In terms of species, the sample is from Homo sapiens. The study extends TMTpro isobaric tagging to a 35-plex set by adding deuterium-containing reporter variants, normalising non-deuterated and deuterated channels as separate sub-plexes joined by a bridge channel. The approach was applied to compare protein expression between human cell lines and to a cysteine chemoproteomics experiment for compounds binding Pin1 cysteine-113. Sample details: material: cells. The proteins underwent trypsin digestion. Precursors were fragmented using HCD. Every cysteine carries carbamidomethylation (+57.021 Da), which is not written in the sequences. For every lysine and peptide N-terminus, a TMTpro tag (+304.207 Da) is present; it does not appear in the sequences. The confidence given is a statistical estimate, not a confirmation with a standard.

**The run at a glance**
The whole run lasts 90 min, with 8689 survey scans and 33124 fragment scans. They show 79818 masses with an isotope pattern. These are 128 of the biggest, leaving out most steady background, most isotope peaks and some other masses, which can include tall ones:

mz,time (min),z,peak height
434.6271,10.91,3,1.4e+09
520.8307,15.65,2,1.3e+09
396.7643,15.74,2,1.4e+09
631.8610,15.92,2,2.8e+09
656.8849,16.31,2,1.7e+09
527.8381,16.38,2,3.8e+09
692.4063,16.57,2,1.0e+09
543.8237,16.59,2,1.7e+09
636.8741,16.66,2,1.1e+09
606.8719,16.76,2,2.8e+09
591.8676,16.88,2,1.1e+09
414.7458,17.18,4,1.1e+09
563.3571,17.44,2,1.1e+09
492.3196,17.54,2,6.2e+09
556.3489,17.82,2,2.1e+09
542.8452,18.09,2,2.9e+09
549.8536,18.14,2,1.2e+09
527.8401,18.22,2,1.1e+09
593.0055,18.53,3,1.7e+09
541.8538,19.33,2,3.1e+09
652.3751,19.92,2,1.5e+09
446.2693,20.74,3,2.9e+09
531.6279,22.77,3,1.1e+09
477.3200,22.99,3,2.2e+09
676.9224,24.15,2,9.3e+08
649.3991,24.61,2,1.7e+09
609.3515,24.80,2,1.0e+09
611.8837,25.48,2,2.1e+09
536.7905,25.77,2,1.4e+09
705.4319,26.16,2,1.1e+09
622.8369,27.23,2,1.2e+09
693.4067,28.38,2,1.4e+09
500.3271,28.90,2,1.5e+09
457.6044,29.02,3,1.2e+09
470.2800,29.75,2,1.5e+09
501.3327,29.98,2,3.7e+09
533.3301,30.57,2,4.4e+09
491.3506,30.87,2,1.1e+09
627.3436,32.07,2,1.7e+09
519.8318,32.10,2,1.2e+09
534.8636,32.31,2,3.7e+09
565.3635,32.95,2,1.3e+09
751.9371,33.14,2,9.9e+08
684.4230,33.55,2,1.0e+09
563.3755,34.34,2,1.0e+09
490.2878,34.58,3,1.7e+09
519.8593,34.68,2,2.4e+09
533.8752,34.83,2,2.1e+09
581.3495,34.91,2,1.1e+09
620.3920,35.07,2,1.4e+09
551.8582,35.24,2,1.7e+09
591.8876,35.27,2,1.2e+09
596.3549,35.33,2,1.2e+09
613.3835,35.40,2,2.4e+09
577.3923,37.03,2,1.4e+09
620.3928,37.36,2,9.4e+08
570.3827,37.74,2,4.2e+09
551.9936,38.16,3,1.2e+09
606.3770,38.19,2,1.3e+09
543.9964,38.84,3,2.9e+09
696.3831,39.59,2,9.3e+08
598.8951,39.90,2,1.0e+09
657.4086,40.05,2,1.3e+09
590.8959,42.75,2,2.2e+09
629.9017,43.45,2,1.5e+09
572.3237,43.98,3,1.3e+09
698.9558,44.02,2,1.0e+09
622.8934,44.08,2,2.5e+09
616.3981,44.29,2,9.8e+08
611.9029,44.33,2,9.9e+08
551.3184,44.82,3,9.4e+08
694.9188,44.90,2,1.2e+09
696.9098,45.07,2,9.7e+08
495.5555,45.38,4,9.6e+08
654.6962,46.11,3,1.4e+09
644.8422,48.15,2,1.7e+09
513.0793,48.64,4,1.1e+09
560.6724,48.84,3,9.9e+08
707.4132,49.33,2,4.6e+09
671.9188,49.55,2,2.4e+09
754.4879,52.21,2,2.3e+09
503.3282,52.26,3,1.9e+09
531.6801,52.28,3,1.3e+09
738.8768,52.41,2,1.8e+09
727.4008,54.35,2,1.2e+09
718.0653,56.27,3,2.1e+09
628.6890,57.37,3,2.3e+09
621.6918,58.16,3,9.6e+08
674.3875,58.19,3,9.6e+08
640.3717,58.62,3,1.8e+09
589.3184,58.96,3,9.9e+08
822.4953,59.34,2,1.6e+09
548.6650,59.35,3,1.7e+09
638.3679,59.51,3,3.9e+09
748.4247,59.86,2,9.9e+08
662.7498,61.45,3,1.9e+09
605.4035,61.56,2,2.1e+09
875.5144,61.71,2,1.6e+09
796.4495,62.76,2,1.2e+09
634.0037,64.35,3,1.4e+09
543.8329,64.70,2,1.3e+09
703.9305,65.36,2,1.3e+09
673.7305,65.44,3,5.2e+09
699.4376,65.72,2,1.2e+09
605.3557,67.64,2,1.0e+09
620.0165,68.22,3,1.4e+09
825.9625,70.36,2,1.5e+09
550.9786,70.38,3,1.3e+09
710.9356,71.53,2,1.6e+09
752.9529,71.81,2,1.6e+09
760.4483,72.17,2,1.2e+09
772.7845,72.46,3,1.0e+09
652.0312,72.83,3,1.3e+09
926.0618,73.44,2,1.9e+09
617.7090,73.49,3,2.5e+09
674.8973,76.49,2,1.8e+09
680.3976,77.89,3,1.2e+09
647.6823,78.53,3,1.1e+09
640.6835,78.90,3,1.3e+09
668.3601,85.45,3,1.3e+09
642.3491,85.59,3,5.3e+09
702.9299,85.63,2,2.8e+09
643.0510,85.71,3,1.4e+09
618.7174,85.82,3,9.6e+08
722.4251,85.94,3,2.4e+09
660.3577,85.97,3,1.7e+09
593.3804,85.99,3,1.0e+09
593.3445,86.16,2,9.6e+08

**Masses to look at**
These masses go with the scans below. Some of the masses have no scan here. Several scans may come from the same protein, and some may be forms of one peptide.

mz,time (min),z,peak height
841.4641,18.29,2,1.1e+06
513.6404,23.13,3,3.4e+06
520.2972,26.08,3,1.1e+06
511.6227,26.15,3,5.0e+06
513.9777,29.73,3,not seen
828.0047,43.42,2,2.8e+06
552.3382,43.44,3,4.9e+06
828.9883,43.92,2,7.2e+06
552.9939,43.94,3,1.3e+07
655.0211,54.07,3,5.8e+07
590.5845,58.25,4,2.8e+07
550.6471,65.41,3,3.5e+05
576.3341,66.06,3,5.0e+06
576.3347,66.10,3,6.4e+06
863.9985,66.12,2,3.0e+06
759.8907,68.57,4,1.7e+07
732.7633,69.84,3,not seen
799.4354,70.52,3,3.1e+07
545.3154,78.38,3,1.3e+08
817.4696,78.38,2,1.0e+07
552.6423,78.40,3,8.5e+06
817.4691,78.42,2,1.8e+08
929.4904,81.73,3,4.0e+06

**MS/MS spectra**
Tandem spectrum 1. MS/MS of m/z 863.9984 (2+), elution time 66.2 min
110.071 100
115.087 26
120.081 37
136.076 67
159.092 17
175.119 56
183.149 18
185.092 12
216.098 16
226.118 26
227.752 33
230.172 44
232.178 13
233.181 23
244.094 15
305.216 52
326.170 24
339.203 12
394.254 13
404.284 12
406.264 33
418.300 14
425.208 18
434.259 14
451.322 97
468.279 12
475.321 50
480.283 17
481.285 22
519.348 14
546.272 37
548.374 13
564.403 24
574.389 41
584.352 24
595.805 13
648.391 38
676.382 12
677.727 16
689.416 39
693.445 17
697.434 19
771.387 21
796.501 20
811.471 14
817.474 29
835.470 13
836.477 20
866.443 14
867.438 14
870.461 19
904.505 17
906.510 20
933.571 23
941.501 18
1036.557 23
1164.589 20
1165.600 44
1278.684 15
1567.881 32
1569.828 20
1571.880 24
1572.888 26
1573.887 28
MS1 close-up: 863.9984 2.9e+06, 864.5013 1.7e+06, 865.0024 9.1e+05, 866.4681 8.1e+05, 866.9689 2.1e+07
Interpretation: TIEWAEEIK (0.90)
Peak assignments: 451.322 [y_1]; 564.403 [y_2]; 693.445 [y_3]; 406.264 [b_1]; 519.348 [b_2]; 648.391 [b_3]; 159.092 [immonium W]; 305.216 [intact tag]

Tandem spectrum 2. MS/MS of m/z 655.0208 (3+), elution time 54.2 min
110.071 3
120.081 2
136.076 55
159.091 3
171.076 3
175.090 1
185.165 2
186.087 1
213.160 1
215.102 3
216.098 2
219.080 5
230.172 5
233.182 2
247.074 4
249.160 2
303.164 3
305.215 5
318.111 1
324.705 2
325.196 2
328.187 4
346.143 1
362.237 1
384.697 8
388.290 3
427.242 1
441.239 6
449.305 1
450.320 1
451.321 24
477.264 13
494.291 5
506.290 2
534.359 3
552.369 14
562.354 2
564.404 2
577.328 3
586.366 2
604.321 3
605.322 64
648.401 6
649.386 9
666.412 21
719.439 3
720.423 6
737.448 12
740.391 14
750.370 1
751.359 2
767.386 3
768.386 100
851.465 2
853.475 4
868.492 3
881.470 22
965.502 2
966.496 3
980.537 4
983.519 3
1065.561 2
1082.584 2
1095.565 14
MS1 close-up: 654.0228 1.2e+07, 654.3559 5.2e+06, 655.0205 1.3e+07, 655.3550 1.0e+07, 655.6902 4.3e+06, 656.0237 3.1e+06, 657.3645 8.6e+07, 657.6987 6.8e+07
Interpretation: GDQYIVDMANTK (0.99)
Peak assignments: 451.321 [y_1]; 552.369 [y_2]; 666.412 [y_3]; 737.448 [y_4]; 868.492 [y_5]; 983.519 [y_6]; 1082.584 [y_7]; 362.237 [b_1]; 477.264 [b_2]; 605.322 [b_3]; 768.386 [b_4]; 881.470 [b_5]; 980.537 [b_6]; 1095.565 [b_7]; 534.359 [y_2-H2O]; 648.401 [y_3-H2O]; 649.386 [y_3-NH3]; 324.705 [y_3-H2O²⁺]; 325.196 [y_3-NH3²⁺]; 719.439 [y_4-H2O]; 720.423 [y_4-NH3]; 851.465 [y_5-NH3]; 965.502 [y_6-H2O]; 966.496 [y_6-NH3]; 1065.561 [y_7-NH3]; 750.370 [b_4-H2O]; 751.359 [b_4-NH3]; 577.328 [a_3]; 740.391 [a_4]; 853.475 [a_5]; 185.165 [int. IV-CO]; 186.087 [int. AN]; 213.160 [int. IV]; 215.102 [int. VD]; 216.098 [int. NT]; 219.080 [int. DM-CO]; 247.074 [int. DM]; 318.111 [int. DMA]; 328.187 [int. IVD]; 346.143 [int. VDM]; 136.076 [immonium Y]; 305.215 [intact tag]

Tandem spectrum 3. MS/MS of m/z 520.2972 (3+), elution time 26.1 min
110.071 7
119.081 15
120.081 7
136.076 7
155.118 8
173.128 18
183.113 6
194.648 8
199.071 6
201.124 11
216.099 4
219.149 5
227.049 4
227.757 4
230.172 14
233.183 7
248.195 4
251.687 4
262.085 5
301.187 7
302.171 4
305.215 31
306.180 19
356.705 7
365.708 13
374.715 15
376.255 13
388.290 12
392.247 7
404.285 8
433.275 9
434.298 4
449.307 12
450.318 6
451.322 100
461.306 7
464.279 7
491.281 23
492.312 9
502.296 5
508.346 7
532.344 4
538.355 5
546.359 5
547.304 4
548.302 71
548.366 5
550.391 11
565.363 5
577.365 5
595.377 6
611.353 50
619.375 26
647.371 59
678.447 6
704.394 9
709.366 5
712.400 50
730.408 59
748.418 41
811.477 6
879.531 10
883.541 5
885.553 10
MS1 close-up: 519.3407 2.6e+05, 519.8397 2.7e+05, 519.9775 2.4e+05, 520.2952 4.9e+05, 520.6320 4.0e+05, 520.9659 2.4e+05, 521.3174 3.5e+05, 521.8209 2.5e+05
Interpretation: ADGVTVTCK (0.99)
Peak assignments: 451.322 [y_1]; 611.353 [y_2]; 306.180 [y_2²⁺]; 712.400 [y_3]; 356.705 [y_3²⁺]; 811.477 [y_4]; 376.255 [b_1]; 491.281 [b_2]; 548.302 [b_3]; 647.371 [b_4]; 748.418 [b_5]; 434.298 [y_1-NH3]; 730.408 [b_5-H2O]; 619.375 [a_4]; 173.128 [int. VT-CO]; 183.113 [int. VT-H2O]; 201.124 [int. VT]; 262.085 [int. TC]; 302.171 [int. TVT]; 305.215 [intact tag]

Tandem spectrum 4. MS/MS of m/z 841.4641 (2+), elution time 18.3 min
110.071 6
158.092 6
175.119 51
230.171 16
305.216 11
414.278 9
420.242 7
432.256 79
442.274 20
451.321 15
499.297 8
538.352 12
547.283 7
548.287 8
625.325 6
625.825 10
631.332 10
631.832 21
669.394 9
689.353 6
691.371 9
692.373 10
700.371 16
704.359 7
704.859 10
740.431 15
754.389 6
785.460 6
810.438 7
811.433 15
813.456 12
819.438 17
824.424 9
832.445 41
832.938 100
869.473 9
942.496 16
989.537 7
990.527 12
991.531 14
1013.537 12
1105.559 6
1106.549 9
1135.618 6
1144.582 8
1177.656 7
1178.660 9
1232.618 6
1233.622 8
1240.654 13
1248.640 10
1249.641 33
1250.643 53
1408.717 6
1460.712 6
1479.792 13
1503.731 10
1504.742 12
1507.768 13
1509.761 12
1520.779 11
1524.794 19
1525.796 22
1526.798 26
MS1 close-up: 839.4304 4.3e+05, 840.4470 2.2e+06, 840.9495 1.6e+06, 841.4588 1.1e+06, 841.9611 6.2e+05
Interpretation: HGSNIEAMSK (0.99)
Peak assignments: 451.321 [y_1]; 538.352 [y_2]; 669.394 [y_3]; 740.431 [y_4]; 869.473 [y_5]; 1240.654 [y_9]; 442.274 [b_1]; 499.297 [b_2]; 700.371 [b_4]; 813.456 [b_5]; 942.496 [b_6]; 1013.537 [b_7]; 1144.582 [b_8]; 414.278 [a_1]; 785.460 [a_5]; 110.071 [immonium H]; 305.216 [intact tag]

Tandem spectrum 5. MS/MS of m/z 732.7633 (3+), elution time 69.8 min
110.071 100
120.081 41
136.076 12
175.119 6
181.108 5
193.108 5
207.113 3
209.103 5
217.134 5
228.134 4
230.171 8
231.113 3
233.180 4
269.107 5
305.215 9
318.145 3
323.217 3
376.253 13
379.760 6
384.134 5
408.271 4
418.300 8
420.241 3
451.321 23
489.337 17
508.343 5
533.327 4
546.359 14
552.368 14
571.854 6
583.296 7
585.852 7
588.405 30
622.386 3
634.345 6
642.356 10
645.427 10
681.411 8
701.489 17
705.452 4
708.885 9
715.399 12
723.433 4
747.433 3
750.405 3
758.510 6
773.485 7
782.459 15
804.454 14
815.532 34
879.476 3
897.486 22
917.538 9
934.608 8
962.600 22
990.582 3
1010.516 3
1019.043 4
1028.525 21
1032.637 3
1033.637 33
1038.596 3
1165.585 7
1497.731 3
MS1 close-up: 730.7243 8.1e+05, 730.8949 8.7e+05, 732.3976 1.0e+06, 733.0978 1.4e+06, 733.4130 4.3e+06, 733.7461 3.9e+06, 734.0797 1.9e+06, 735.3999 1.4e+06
Interpretation: NQSIGLIQPFATNGK (0.99)
Peak assignments: 451.321 [y_1]; 508.343 [y_2]; 622.386 [y_3]; 723.433 [y_4]; 1038.596 [y_7]; 634.345 [b_3]; 747.433 [b_4]; 804.454 [b_5]; 917.538 [b_6]; 120.081 [immonium F]; 305.215 [intact tag]

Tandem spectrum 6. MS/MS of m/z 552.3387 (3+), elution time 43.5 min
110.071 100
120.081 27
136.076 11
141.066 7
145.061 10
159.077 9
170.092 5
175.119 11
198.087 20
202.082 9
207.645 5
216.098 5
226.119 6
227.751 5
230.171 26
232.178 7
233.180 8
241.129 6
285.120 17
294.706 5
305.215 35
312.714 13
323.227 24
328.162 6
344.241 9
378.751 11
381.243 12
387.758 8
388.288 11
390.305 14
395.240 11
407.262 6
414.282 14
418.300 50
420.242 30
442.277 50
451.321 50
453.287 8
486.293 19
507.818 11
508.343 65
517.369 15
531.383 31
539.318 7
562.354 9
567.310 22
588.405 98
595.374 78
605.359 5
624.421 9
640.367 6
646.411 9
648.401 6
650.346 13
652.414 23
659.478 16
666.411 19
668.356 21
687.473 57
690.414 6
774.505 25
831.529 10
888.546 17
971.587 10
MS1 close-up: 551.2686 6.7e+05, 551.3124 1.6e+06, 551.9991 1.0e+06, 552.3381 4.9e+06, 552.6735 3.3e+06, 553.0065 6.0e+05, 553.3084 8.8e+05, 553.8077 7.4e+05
Interpretation: LIGVSGGTASGK (0.99)
Peak assignments: 451.321 [y_1]; 508.343 [y_2]; 595.374 [y_3]; 666.411 [y_4]; 418.300 [b_1]; 531.383 [b_2]; 588.405 [b_3]; 687.473 [b_4]; 774.505 [b_5]; 831.529 [b_6]; 888.546 [b_7]; 648.401 [y_4-H2O]; 971.587 [b_8-H2O]; 390.305 [a_1]; 659.478 [a_4]; 141.066 [int. GT-H2O]; 145.061 [int. SG]; 159.077 [int. GT]; 198.087 [int. GGT-H2O]; 202.082 [int. SGG]; 216.098 [int. GGT]; 305.215 [intact tag]

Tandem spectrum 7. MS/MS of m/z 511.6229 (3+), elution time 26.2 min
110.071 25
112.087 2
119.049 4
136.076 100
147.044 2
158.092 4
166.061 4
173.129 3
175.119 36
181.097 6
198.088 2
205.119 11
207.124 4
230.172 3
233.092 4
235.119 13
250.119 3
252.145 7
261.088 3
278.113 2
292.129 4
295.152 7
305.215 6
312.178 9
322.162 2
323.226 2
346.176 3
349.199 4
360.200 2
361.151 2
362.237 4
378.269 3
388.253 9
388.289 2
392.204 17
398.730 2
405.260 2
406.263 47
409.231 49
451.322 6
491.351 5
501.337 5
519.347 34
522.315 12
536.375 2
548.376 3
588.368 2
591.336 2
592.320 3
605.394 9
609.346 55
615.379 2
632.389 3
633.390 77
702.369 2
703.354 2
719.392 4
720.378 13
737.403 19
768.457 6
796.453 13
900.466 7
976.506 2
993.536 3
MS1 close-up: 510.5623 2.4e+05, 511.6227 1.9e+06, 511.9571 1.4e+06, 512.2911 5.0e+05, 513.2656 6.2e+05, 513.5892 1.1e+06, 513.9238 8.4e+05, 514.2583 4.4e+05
Interpretation: TLNYQSLPHR (0.99)
Peak assignments: 175.119 [y_1]; 312.178 [y_2]; 409.231 [y_3]; 205.119 [y_3²⁺]; 522.315 [y_4]; 609.346 [y_5]; 737.403 [y_6]; 900.466 [y_7]; 406.263 [b_1]; 519.347 [b_2]; 633.390 [b_3]; 796.453 [b_4]; 158.092 [y_1-NH3]; 295.152 [y_2-NH3]; 392.204 [y_3-NH3]; 591.336 [y_5-H2O]; 592.320 [y_5-NH3]; 719.392 [y_6-H2O]; 720.378 [y_6-NH3]; 360.200 [y_6-H2O²⁺]; 501.337 [b_2-H2O]; 615.379 [b_3-H2O]; 993.536 [b_6-H2O]; 378.269 [a_1]; 491.351 [a_2]; 605.394 [a_3]; 768.457 [a_4]; 207.124 [int. PH-CO]; 235.119 [int. PH]; 250.119 [int. NY-CO]; 278.113 [int. NY]; 292.129 [int. YQ]; 110.071 [immonium H]; 112.087 [immonium R-NH3]; 136.076 [immonium Y]; 305.215 [intact tag]

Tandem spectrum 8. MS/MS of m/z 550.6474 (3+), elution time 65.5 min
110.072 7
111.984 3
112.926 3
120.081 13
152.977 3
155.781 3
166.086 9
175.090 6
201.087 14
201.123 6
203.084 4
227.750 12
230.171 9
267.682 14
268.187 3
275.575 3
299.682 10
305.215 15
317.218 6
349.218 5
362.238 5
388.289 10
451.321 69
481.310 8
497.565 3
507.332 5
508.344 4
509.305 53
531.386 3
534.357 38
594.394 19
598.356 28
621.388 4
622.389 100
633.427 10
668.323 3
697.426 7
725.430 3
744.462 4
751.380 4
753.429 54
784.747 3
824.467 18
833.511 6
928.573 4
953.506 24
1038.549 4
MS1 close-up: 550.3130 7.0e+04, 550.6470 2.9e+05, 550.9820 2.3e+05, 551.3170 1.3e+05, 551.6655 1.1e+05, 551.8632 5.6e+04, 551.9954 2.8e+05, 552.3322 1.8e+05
Interpretation: GFIMAEVM[+15.9949]K (0.99)
Peak assignments: 451.321 [y_1]; 598.356 [y_2]; 299.682 [y_2²⁺]; 697.426 [y_3]; 349.218 [y_3²⁺]; 362.238 [b_1]; 509.305 [b_2]; 622.389 [b_3]; 753.429 [b_4]; 824.467 [b_5]; 953.506 [b_6]; 534.357 [y_2-CH4SO]; 267.682 [y_2-CH4SO²⁺]; 633.427 [y_3-CH4SO]; 317.218 [y_3-CH4SO²⁺]; 833.511 [y_5-CH4SO]; 481.310 [a_2]; 594.394 [a_3]; 725.430 [a_4]; 175.090 [int. MA-CO]; 201.087 [int. AE]; 203.084 [int. MA]; 120.081 [immonium F]; 305.215 [intact tag]

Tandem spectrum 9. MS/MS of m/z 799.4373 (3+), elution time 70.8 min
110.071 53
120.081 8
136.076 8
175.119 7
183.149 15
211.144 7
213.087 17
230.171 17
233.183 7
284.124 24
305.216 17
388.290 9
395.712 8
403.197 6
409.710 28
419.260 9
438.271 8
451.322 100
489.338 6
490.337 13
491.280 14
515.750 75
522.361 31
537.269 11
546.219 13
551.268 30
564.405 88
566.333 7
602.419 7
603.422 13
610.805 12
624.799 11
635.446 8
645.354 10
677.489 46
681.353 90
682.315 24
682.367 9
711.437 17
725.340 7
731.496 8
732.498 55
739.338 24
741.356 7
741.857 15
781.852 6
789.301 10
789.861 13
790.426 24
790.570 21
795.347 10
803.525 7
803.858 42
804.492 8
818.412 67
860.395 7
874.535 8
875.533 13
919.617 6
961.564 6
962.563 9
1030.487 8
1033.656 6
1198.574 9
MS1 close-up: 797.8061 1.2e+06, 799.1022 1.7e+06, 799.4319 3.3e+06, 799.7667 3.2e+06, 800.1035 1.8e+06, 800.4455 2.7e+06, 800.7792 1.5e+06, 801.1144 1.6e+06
Interpretation: NFDHPDAFDNELILK (0.90)
Peak assignments: 451.322 [y_1]; 564.405 [y_2]; 677.489 [y_3]; 790.570 [y_4]; 919.617 [y_5]; 1033.656 [y_6]; 419.260 [b_1]; 566.333 [b_2]; 681.353 [b_3]; 818.412 [b_4]; 409.710 [b_4²⁺]; 1030.487 [b_6]; 515.750 [b_6²⁺]; 551.268 [b_7²⁺]; 624.799 [b_8²⁺]; 682.315 [b_9²⁺]; 739.338 [b_10²⁺]; 803.858 [b_11²⁺]; 860.395 [b_12²⁺]; 795.347 [b_11-NH3²⁺]; 213.087 [int. PD]; 284.124 [int. PDA]; 546.219 [int. PDAFD]; 110.071 [immonium H]; 120.081 [immonium F]; 305.216 [intact tag]

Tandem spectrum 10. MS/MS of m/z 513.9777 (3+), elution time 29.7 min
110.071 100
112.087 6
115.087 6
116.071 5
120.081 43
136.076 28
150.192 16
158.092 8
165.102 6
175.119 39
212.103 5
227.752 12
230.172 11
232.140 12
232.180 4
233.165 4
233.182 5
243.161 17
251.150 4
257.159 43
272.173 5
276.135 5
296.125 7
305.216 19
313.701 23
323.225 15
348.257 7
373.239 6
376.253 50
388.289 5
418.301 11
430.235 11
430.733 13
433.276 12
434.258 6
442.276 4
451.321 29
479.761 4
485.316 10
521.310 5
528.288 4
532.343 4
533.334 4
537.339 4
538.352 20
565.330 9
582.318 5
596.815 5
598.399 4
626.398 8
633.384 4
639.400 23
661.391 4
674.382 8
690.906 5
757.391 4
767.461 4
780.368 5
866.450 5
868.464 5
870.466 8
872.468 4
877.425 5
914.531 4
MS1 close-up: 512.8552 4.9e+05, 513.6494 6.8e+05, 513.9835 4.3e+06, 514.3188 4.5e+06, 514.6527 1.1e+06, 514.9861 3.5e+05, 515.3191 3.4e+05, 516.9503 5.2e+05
Interpretation: AHLFQTSK (0.99)
Peak assignments: 451.321 [y_1]; 538.352 [y_2]; 639.400 [y_3]; 767.461 [y_4]; 914.531 [y_5]; 376.253 [b_1]; 257.159 [b_2²⁺]; 626.398 [b_3]; 313.701 [b_3²⁺]; 348.257 [a_1]; 485.316 [a_2]; 598.399 [a_3]; 251.150 [int. HL]; 276.135 [int. FQ]; 110.071 [immonium H]; 120.081 [immonium F]; 305.216 [intact tag]

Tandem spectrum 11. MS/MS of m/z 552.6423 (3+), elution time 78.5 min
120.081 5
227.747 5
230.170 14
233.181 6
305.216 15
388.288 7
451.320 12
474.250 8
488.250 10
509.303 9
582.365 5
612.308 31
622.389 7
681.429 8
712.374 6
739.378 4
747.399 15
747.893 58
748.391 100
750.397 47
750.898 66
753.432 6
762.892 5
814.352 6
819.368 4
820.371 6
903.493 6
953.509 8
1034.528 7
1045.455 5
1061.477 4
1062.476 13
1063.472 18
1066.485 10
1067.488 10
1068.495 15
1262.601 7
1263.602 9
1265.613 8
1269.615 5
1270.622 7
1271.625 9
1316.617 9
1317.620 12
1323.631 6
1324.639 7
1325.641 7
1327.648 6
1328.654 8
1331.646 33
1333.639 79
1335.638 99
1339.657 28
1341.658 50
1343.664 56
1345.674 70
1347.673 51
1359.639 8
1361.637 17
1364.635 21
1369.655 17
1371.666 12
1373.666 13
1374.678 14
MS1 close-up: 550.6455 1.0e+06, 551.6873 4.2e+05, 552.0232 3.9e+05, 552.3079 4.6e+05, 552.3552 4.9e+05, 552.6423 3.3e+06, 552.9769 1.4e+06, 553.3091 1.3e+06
Interpretation: GFIMAEVMK and a sodium ion in place of a proton (+21.982 Da), position not fixed by the fragments (0.40)
Peak assignments: 451.320 [y_1]; 582.365 [y_2]; 681.429 [y_3]; 903.493 [y_5]; 1034.528 [y_6]; 509.303 [b_2]; 622.389 [b_3]; 753.432 [b_4]; 120.081 [immonium F]; 305.216 [intact tag]

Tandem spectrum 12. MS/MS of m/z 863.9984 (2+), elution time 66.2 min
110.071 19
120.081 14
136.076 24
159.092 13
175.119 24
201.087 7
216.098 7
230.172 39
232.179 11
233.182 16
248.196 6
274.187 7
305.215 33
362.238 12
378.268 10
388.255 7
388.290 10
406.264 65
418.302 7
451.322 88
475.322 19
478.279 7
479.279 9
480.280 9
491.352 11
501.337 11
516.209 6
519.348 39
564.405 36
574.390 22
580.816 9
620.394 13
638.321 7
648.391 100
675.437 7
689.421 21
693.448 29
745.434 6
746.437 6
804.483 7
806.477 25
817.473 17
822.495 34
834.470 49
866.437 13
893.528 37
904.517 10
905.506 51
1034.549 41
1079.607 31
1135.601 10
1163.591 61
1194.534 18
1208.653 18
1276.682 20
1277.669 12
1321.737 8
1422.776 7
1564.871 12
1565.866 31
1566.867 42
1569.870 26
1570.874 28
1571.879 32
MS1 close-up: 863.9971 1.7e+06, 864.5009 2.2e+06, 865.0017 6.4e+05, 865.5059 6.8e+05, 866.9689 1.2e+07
Same precursor as scan 1 and at about the same time. Recurring here: that scan's b_1, b_2, b_3, y_1, y_2 and y_3.
Interpretation: TIEWAEEIK (0.99)
Peak assignments: 451.322 [y_1]; 564.405 [y_2]; 693.448 [y_3]; 822.495 [y_4]; 893.528 [y_5]; 1079.607 [y_6]; 1208.653 [y_7]; 1321.737 [y_8]; 406.264 [b_1]; 519.348 [b_2]; 648.391 [b_3]; 834.470 [b_4]; 905.506 [b_5]; 1034.549 [b_6]; 1163.591 [b_7]; 1276.682 [b_8]; 675.437 [y_3-H2O]; 804.483 [y_4-H2O]; 501.337 [b_2-H2O]; 378.268 [a_1]; 491.352 [a_2]; 620.394 [a_3]; 806.477 [a_4]; 1135.601 [a_7]; 201.087 [int. AE]; 516.209 [int. EWAE]; 159.092 [immonium W]; 305.215 [intact tag]

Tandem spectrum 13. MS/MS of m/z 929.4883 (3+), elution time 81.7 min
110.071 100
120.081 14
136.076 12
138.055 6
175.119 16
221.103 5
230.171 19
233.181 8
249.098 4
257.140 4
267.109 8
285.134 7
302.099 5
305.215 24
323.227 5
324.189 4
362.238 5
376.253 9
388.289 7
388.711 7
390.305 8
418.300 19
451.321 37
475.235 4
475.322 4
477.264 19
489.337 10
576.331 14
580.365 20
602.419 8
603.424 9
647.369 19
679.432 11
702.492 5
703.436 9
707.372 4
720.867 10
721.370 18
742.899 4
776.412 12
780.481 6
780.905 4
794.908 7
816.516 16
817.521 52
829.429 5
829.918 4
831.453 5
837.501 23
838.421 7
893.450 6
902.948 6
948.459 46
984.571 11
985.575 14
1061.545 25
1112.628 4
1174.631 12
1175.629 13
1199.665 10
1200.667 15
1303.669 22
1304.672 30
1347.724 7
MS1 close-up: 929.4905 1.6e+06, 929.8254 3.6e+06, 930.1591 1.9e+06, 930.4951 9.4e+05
Interpretation: GDVAEGDLIEHFSQFGTVEK (0.99)
Peak assignments: 451.321 [y_1]; 580.365 [y_2]; 679.432 [y_3]; 780.481 [y_4]; 837.501 [y_5]; 984.571 [y_6]; 1112.628 [y_7]; 1199.665 [y_8]; 362.238 [b_1]; 477.264 [b_2]; 576.331 [b_3]; 647.369 [b_4]; 776.412 [b_5]; 948.459 [b_7]; 1061.545 [b_8]; 1174.631 [b_9]; 1303.669 [b_10]; 720.867 [b_11²⁺]; 249.098 [int. EH-H2O]; 257.140 [int. HF-CO]; 267.109 [int. EH]; 285.134 [int. HF]; 302.099 [int. EGD]; 110.071 [immonium H]; 120.081 [immonium F]; 305.215 [intact tag]; 985.575 [y_6 13C]; 1175.629 [b_9 13C]; 1200.667 [y_8 13C]; 1304.672 [b_10 13C]

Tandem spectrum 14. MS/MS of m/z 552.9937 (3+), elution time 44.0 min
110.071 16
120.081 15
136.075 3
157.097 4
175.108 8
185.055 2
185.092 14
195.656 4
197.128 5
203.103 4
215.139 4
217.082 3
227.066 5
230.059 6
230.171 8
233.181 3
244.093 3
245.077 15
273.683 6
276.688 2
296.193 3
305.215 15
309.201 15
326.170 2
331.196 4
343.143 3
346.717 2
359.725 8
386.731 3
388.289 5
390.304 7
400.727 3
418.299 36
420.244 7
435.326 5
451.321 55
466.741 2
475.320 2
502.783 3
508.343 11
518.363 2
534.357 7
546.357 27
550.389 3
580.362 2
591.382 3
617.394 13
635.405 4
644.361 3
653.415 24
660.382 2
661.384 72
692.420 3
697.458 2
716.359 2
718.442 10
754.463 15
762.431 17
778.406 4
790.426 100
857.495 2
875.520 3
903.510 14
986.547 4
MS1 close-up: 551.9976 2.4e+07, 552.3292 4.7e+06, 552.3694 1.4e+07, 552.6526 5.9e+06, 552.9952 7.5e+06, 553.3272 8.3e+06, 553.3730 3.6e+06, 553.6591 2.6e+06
Interpretation: LQDELTTTK (0.99)
Peak assignments: 451.321 [y_1]; 276.688 [y_2²⁺]; 653.415 [y_3]; 754.463 [y_4]; 418.299 [b_1]; 546.357 [b_2]; 661.384 [b_3]; 790.426 [b_4]; 903.510 [b_5]; 534.357 [y_2-H2O]; 635.405 [y_3-H2O]; 644.361 [b_3-NH3]; 986.547 [b_6-H2O]; 390.304 [a_1]; 518.363 [a_2]; 762.431 [a_4]; 875.520 [a_5]; 175.108 [int. TT-CO]; 185.092 [int. TT-H2O]; 197.128 [int. LT-H2O]; 203.103 [int. TT]; 215.139 [int. LT]; 217.082 [int. DE-CO]; 227.066 [int. DE-H2O]; 244.093 [int. QD]; 245.077 [int. DE]; 305.215 [intact tag]

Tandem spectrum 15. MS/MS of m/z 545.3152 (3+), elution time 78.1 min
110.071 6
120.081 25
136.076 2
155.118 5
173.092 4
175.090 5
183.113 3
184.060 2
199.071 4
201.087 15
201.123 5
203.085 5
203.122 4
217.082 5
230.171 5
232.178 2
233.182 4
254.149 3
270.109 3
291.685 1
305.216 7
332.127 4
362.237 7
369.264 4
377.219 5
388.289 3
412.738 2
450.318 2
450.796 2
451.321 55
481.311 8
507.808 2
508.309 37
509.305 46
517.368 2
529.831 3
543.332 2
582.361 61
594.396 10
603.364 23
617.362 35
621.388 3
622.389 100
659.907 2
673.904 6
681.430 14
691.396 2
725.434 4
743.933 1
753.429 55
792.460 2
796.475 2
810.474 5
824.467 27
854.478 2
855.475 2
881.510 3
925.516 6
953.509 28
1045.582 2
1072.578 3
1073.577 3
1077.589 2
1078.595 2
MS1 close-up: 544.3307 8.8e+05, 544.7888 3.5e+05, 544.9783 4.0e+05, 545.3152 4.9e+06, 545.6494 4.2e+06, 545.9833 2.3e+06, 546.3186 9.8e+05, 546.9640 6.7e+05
Compared with scan 8, this peptide measures about 16.00 Da lighter. Recurring here: scan 8's b_1, b_2, b_3, b_4, b_5, b_6 and y_1. Shifted by that mass, divided by the ion's charge: that scan's y_2 to 582.361, y_2²⁺ to 291.685, y_3 to 681.430.
Interpretation: GFIMAEVMK (0.99)
Peak assignments: 451.321 [y_1]; 582.361 [y_2]; 291.685 [y_2²⁺]; 681.430 [y_3]; 810.474 [y_4]; 881.510 [y_5]; 362.237 [b_1]; 509.305 [b_2]; 622.389 [b_3]; 753.429 [b_4]; 824.467 [b_5]; 953.509 [b_6]; 792.460 [y_4-H2O]; 481.311 [a_2]; 594.396 [a_3]; 725.434 [a_4]; 796.475 [a_5]; 925.516 [a_6]; 173.092 [int. AE-CO]; 175.090 [int. MA-CO]; 201.087 [int. AE]; 203.085 [int. MA]; 332.127 [int. MAE]; 120.081 [immonium F]; 305.216 [intact tag]

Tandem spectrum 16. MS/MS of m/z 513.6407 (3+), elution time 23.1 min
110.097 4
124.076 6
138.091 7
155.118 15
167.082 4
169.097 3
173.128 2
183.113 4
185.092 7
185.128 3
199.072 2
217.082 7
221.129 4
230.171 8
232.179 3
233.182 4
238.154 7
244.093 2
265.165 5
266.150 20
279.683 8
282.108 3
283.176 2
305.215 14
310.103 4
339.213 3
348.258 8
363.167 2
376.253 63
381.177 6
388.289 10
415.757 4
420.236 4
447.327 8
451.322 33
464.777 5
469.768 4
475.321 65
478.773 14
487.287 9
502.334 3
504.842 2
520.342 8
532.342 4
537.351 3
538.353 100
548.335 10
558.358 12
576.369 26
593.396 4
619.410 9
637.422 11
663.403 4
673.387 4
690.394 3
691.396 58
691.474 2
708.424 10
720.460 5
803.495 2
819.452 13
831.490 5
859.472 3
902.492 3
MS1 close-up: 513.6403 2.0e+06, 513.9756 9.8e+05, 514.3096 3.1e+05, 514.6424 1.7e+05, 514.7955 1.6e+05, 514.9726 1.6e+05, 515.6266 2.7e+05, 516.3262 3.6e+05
Interpretation: LASDPNVSK (0.95)
Peak assignments: 451.322 [y_1]; 538.353 [y_2]; 637.422 [y_3]; 576.369 [b_3]; 691.396 [b_4]; 902.492 [b_6]; 520.342 [y_2-H2O]; 619.410 [y_3-H2O]; 831.490 [y_5-NH3]; 415.757 [y_5-H2O²⁺]; 558.358 [b_3-H2O]; 673.387 [b_4-H2O]; 663.403 [a_4]; 305.215 [intact tag]

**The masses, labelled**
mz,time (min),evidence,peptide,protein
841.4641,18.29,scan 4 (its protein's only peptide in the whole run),HGSNIEAMSK,ACAT2 (rests on one peptide)
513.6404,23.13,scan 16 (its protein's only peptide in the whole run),LASDPNVSK,FRMD4A (rests on one peptide)
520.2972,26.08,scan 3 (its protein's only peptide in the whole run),ADGVTVTCK,NECTIN2 (rests on one peptide)
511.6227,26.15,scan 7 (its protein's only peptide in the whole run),TLNYQSLPHR,USP54 (rests on one peptide)
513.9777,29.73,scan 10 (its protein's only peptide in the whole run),AHLFQTSK,ASXL3 (rests on one peptide)
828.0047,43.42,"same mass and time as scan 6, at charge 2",LIGVSGGTASGK,UCK2 (or a close relative)
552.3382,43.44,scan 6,LIGVSGGTASGK,UCK2 (or a close relative)
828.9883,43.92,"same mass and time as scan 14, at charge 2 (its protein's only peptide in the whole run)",LQDELTTTK,PPP1R21 (rests on one peptide)
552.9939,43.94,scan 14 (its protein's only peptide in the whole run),LQDELTTTK,PPP1R21 (rests on one peptide)
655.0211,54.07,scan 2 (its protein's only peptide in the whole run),GDQYIVDMANTK,WDR70 (rests on one peptide)
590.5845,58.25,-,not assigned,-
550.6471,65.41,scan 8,GFIMAEVM[+15.9949]K,OLA1
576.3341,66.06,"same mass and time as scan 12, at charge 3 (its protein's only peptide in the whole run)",TIEWAEEIK,UBAP1 (rests on one peptide)
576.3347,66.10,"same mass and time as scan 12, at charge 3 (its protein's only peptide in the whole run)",TIEWAEEIK,UBAP1 (rests on one peptide)
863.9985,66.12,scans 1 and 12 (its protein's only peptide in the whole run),TIEWAEEIK,UBAP1 (rests on one peptide)
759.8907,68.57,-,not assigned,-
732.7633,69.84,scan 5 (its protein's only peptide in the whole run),NQSIGLIQPFATNGK,LNPEP (rests on one peptide)
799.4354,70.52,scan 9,NFDHPDAFDNELILK,UCK2
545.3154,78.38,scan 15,GFIMAEVMK,OLA1
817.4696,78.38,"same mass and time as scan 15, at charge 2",GFIMAEVMK,OLA1
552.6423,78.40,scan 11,"GFIMAEVMK and a sodium ion in place of a proton (+21.982 Da), position not fixed by the fragments (only a guess)","OLA1, if the peptide is right"
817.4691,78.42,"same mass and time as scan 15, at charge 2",GFIMAEVMK,OLA1
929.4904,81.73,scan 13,GDVAEGDLIEHFSQFGTVEK,HNRNPA0

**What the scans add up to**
- Scans 6 and 9: 2 peptides of Uridine-cytidine kinase 2 (UCK2, Q9BZX2). These scans cover residues 22-33 and 82-96 of its 261 residues. 1 of the peptides could also come from a close relative.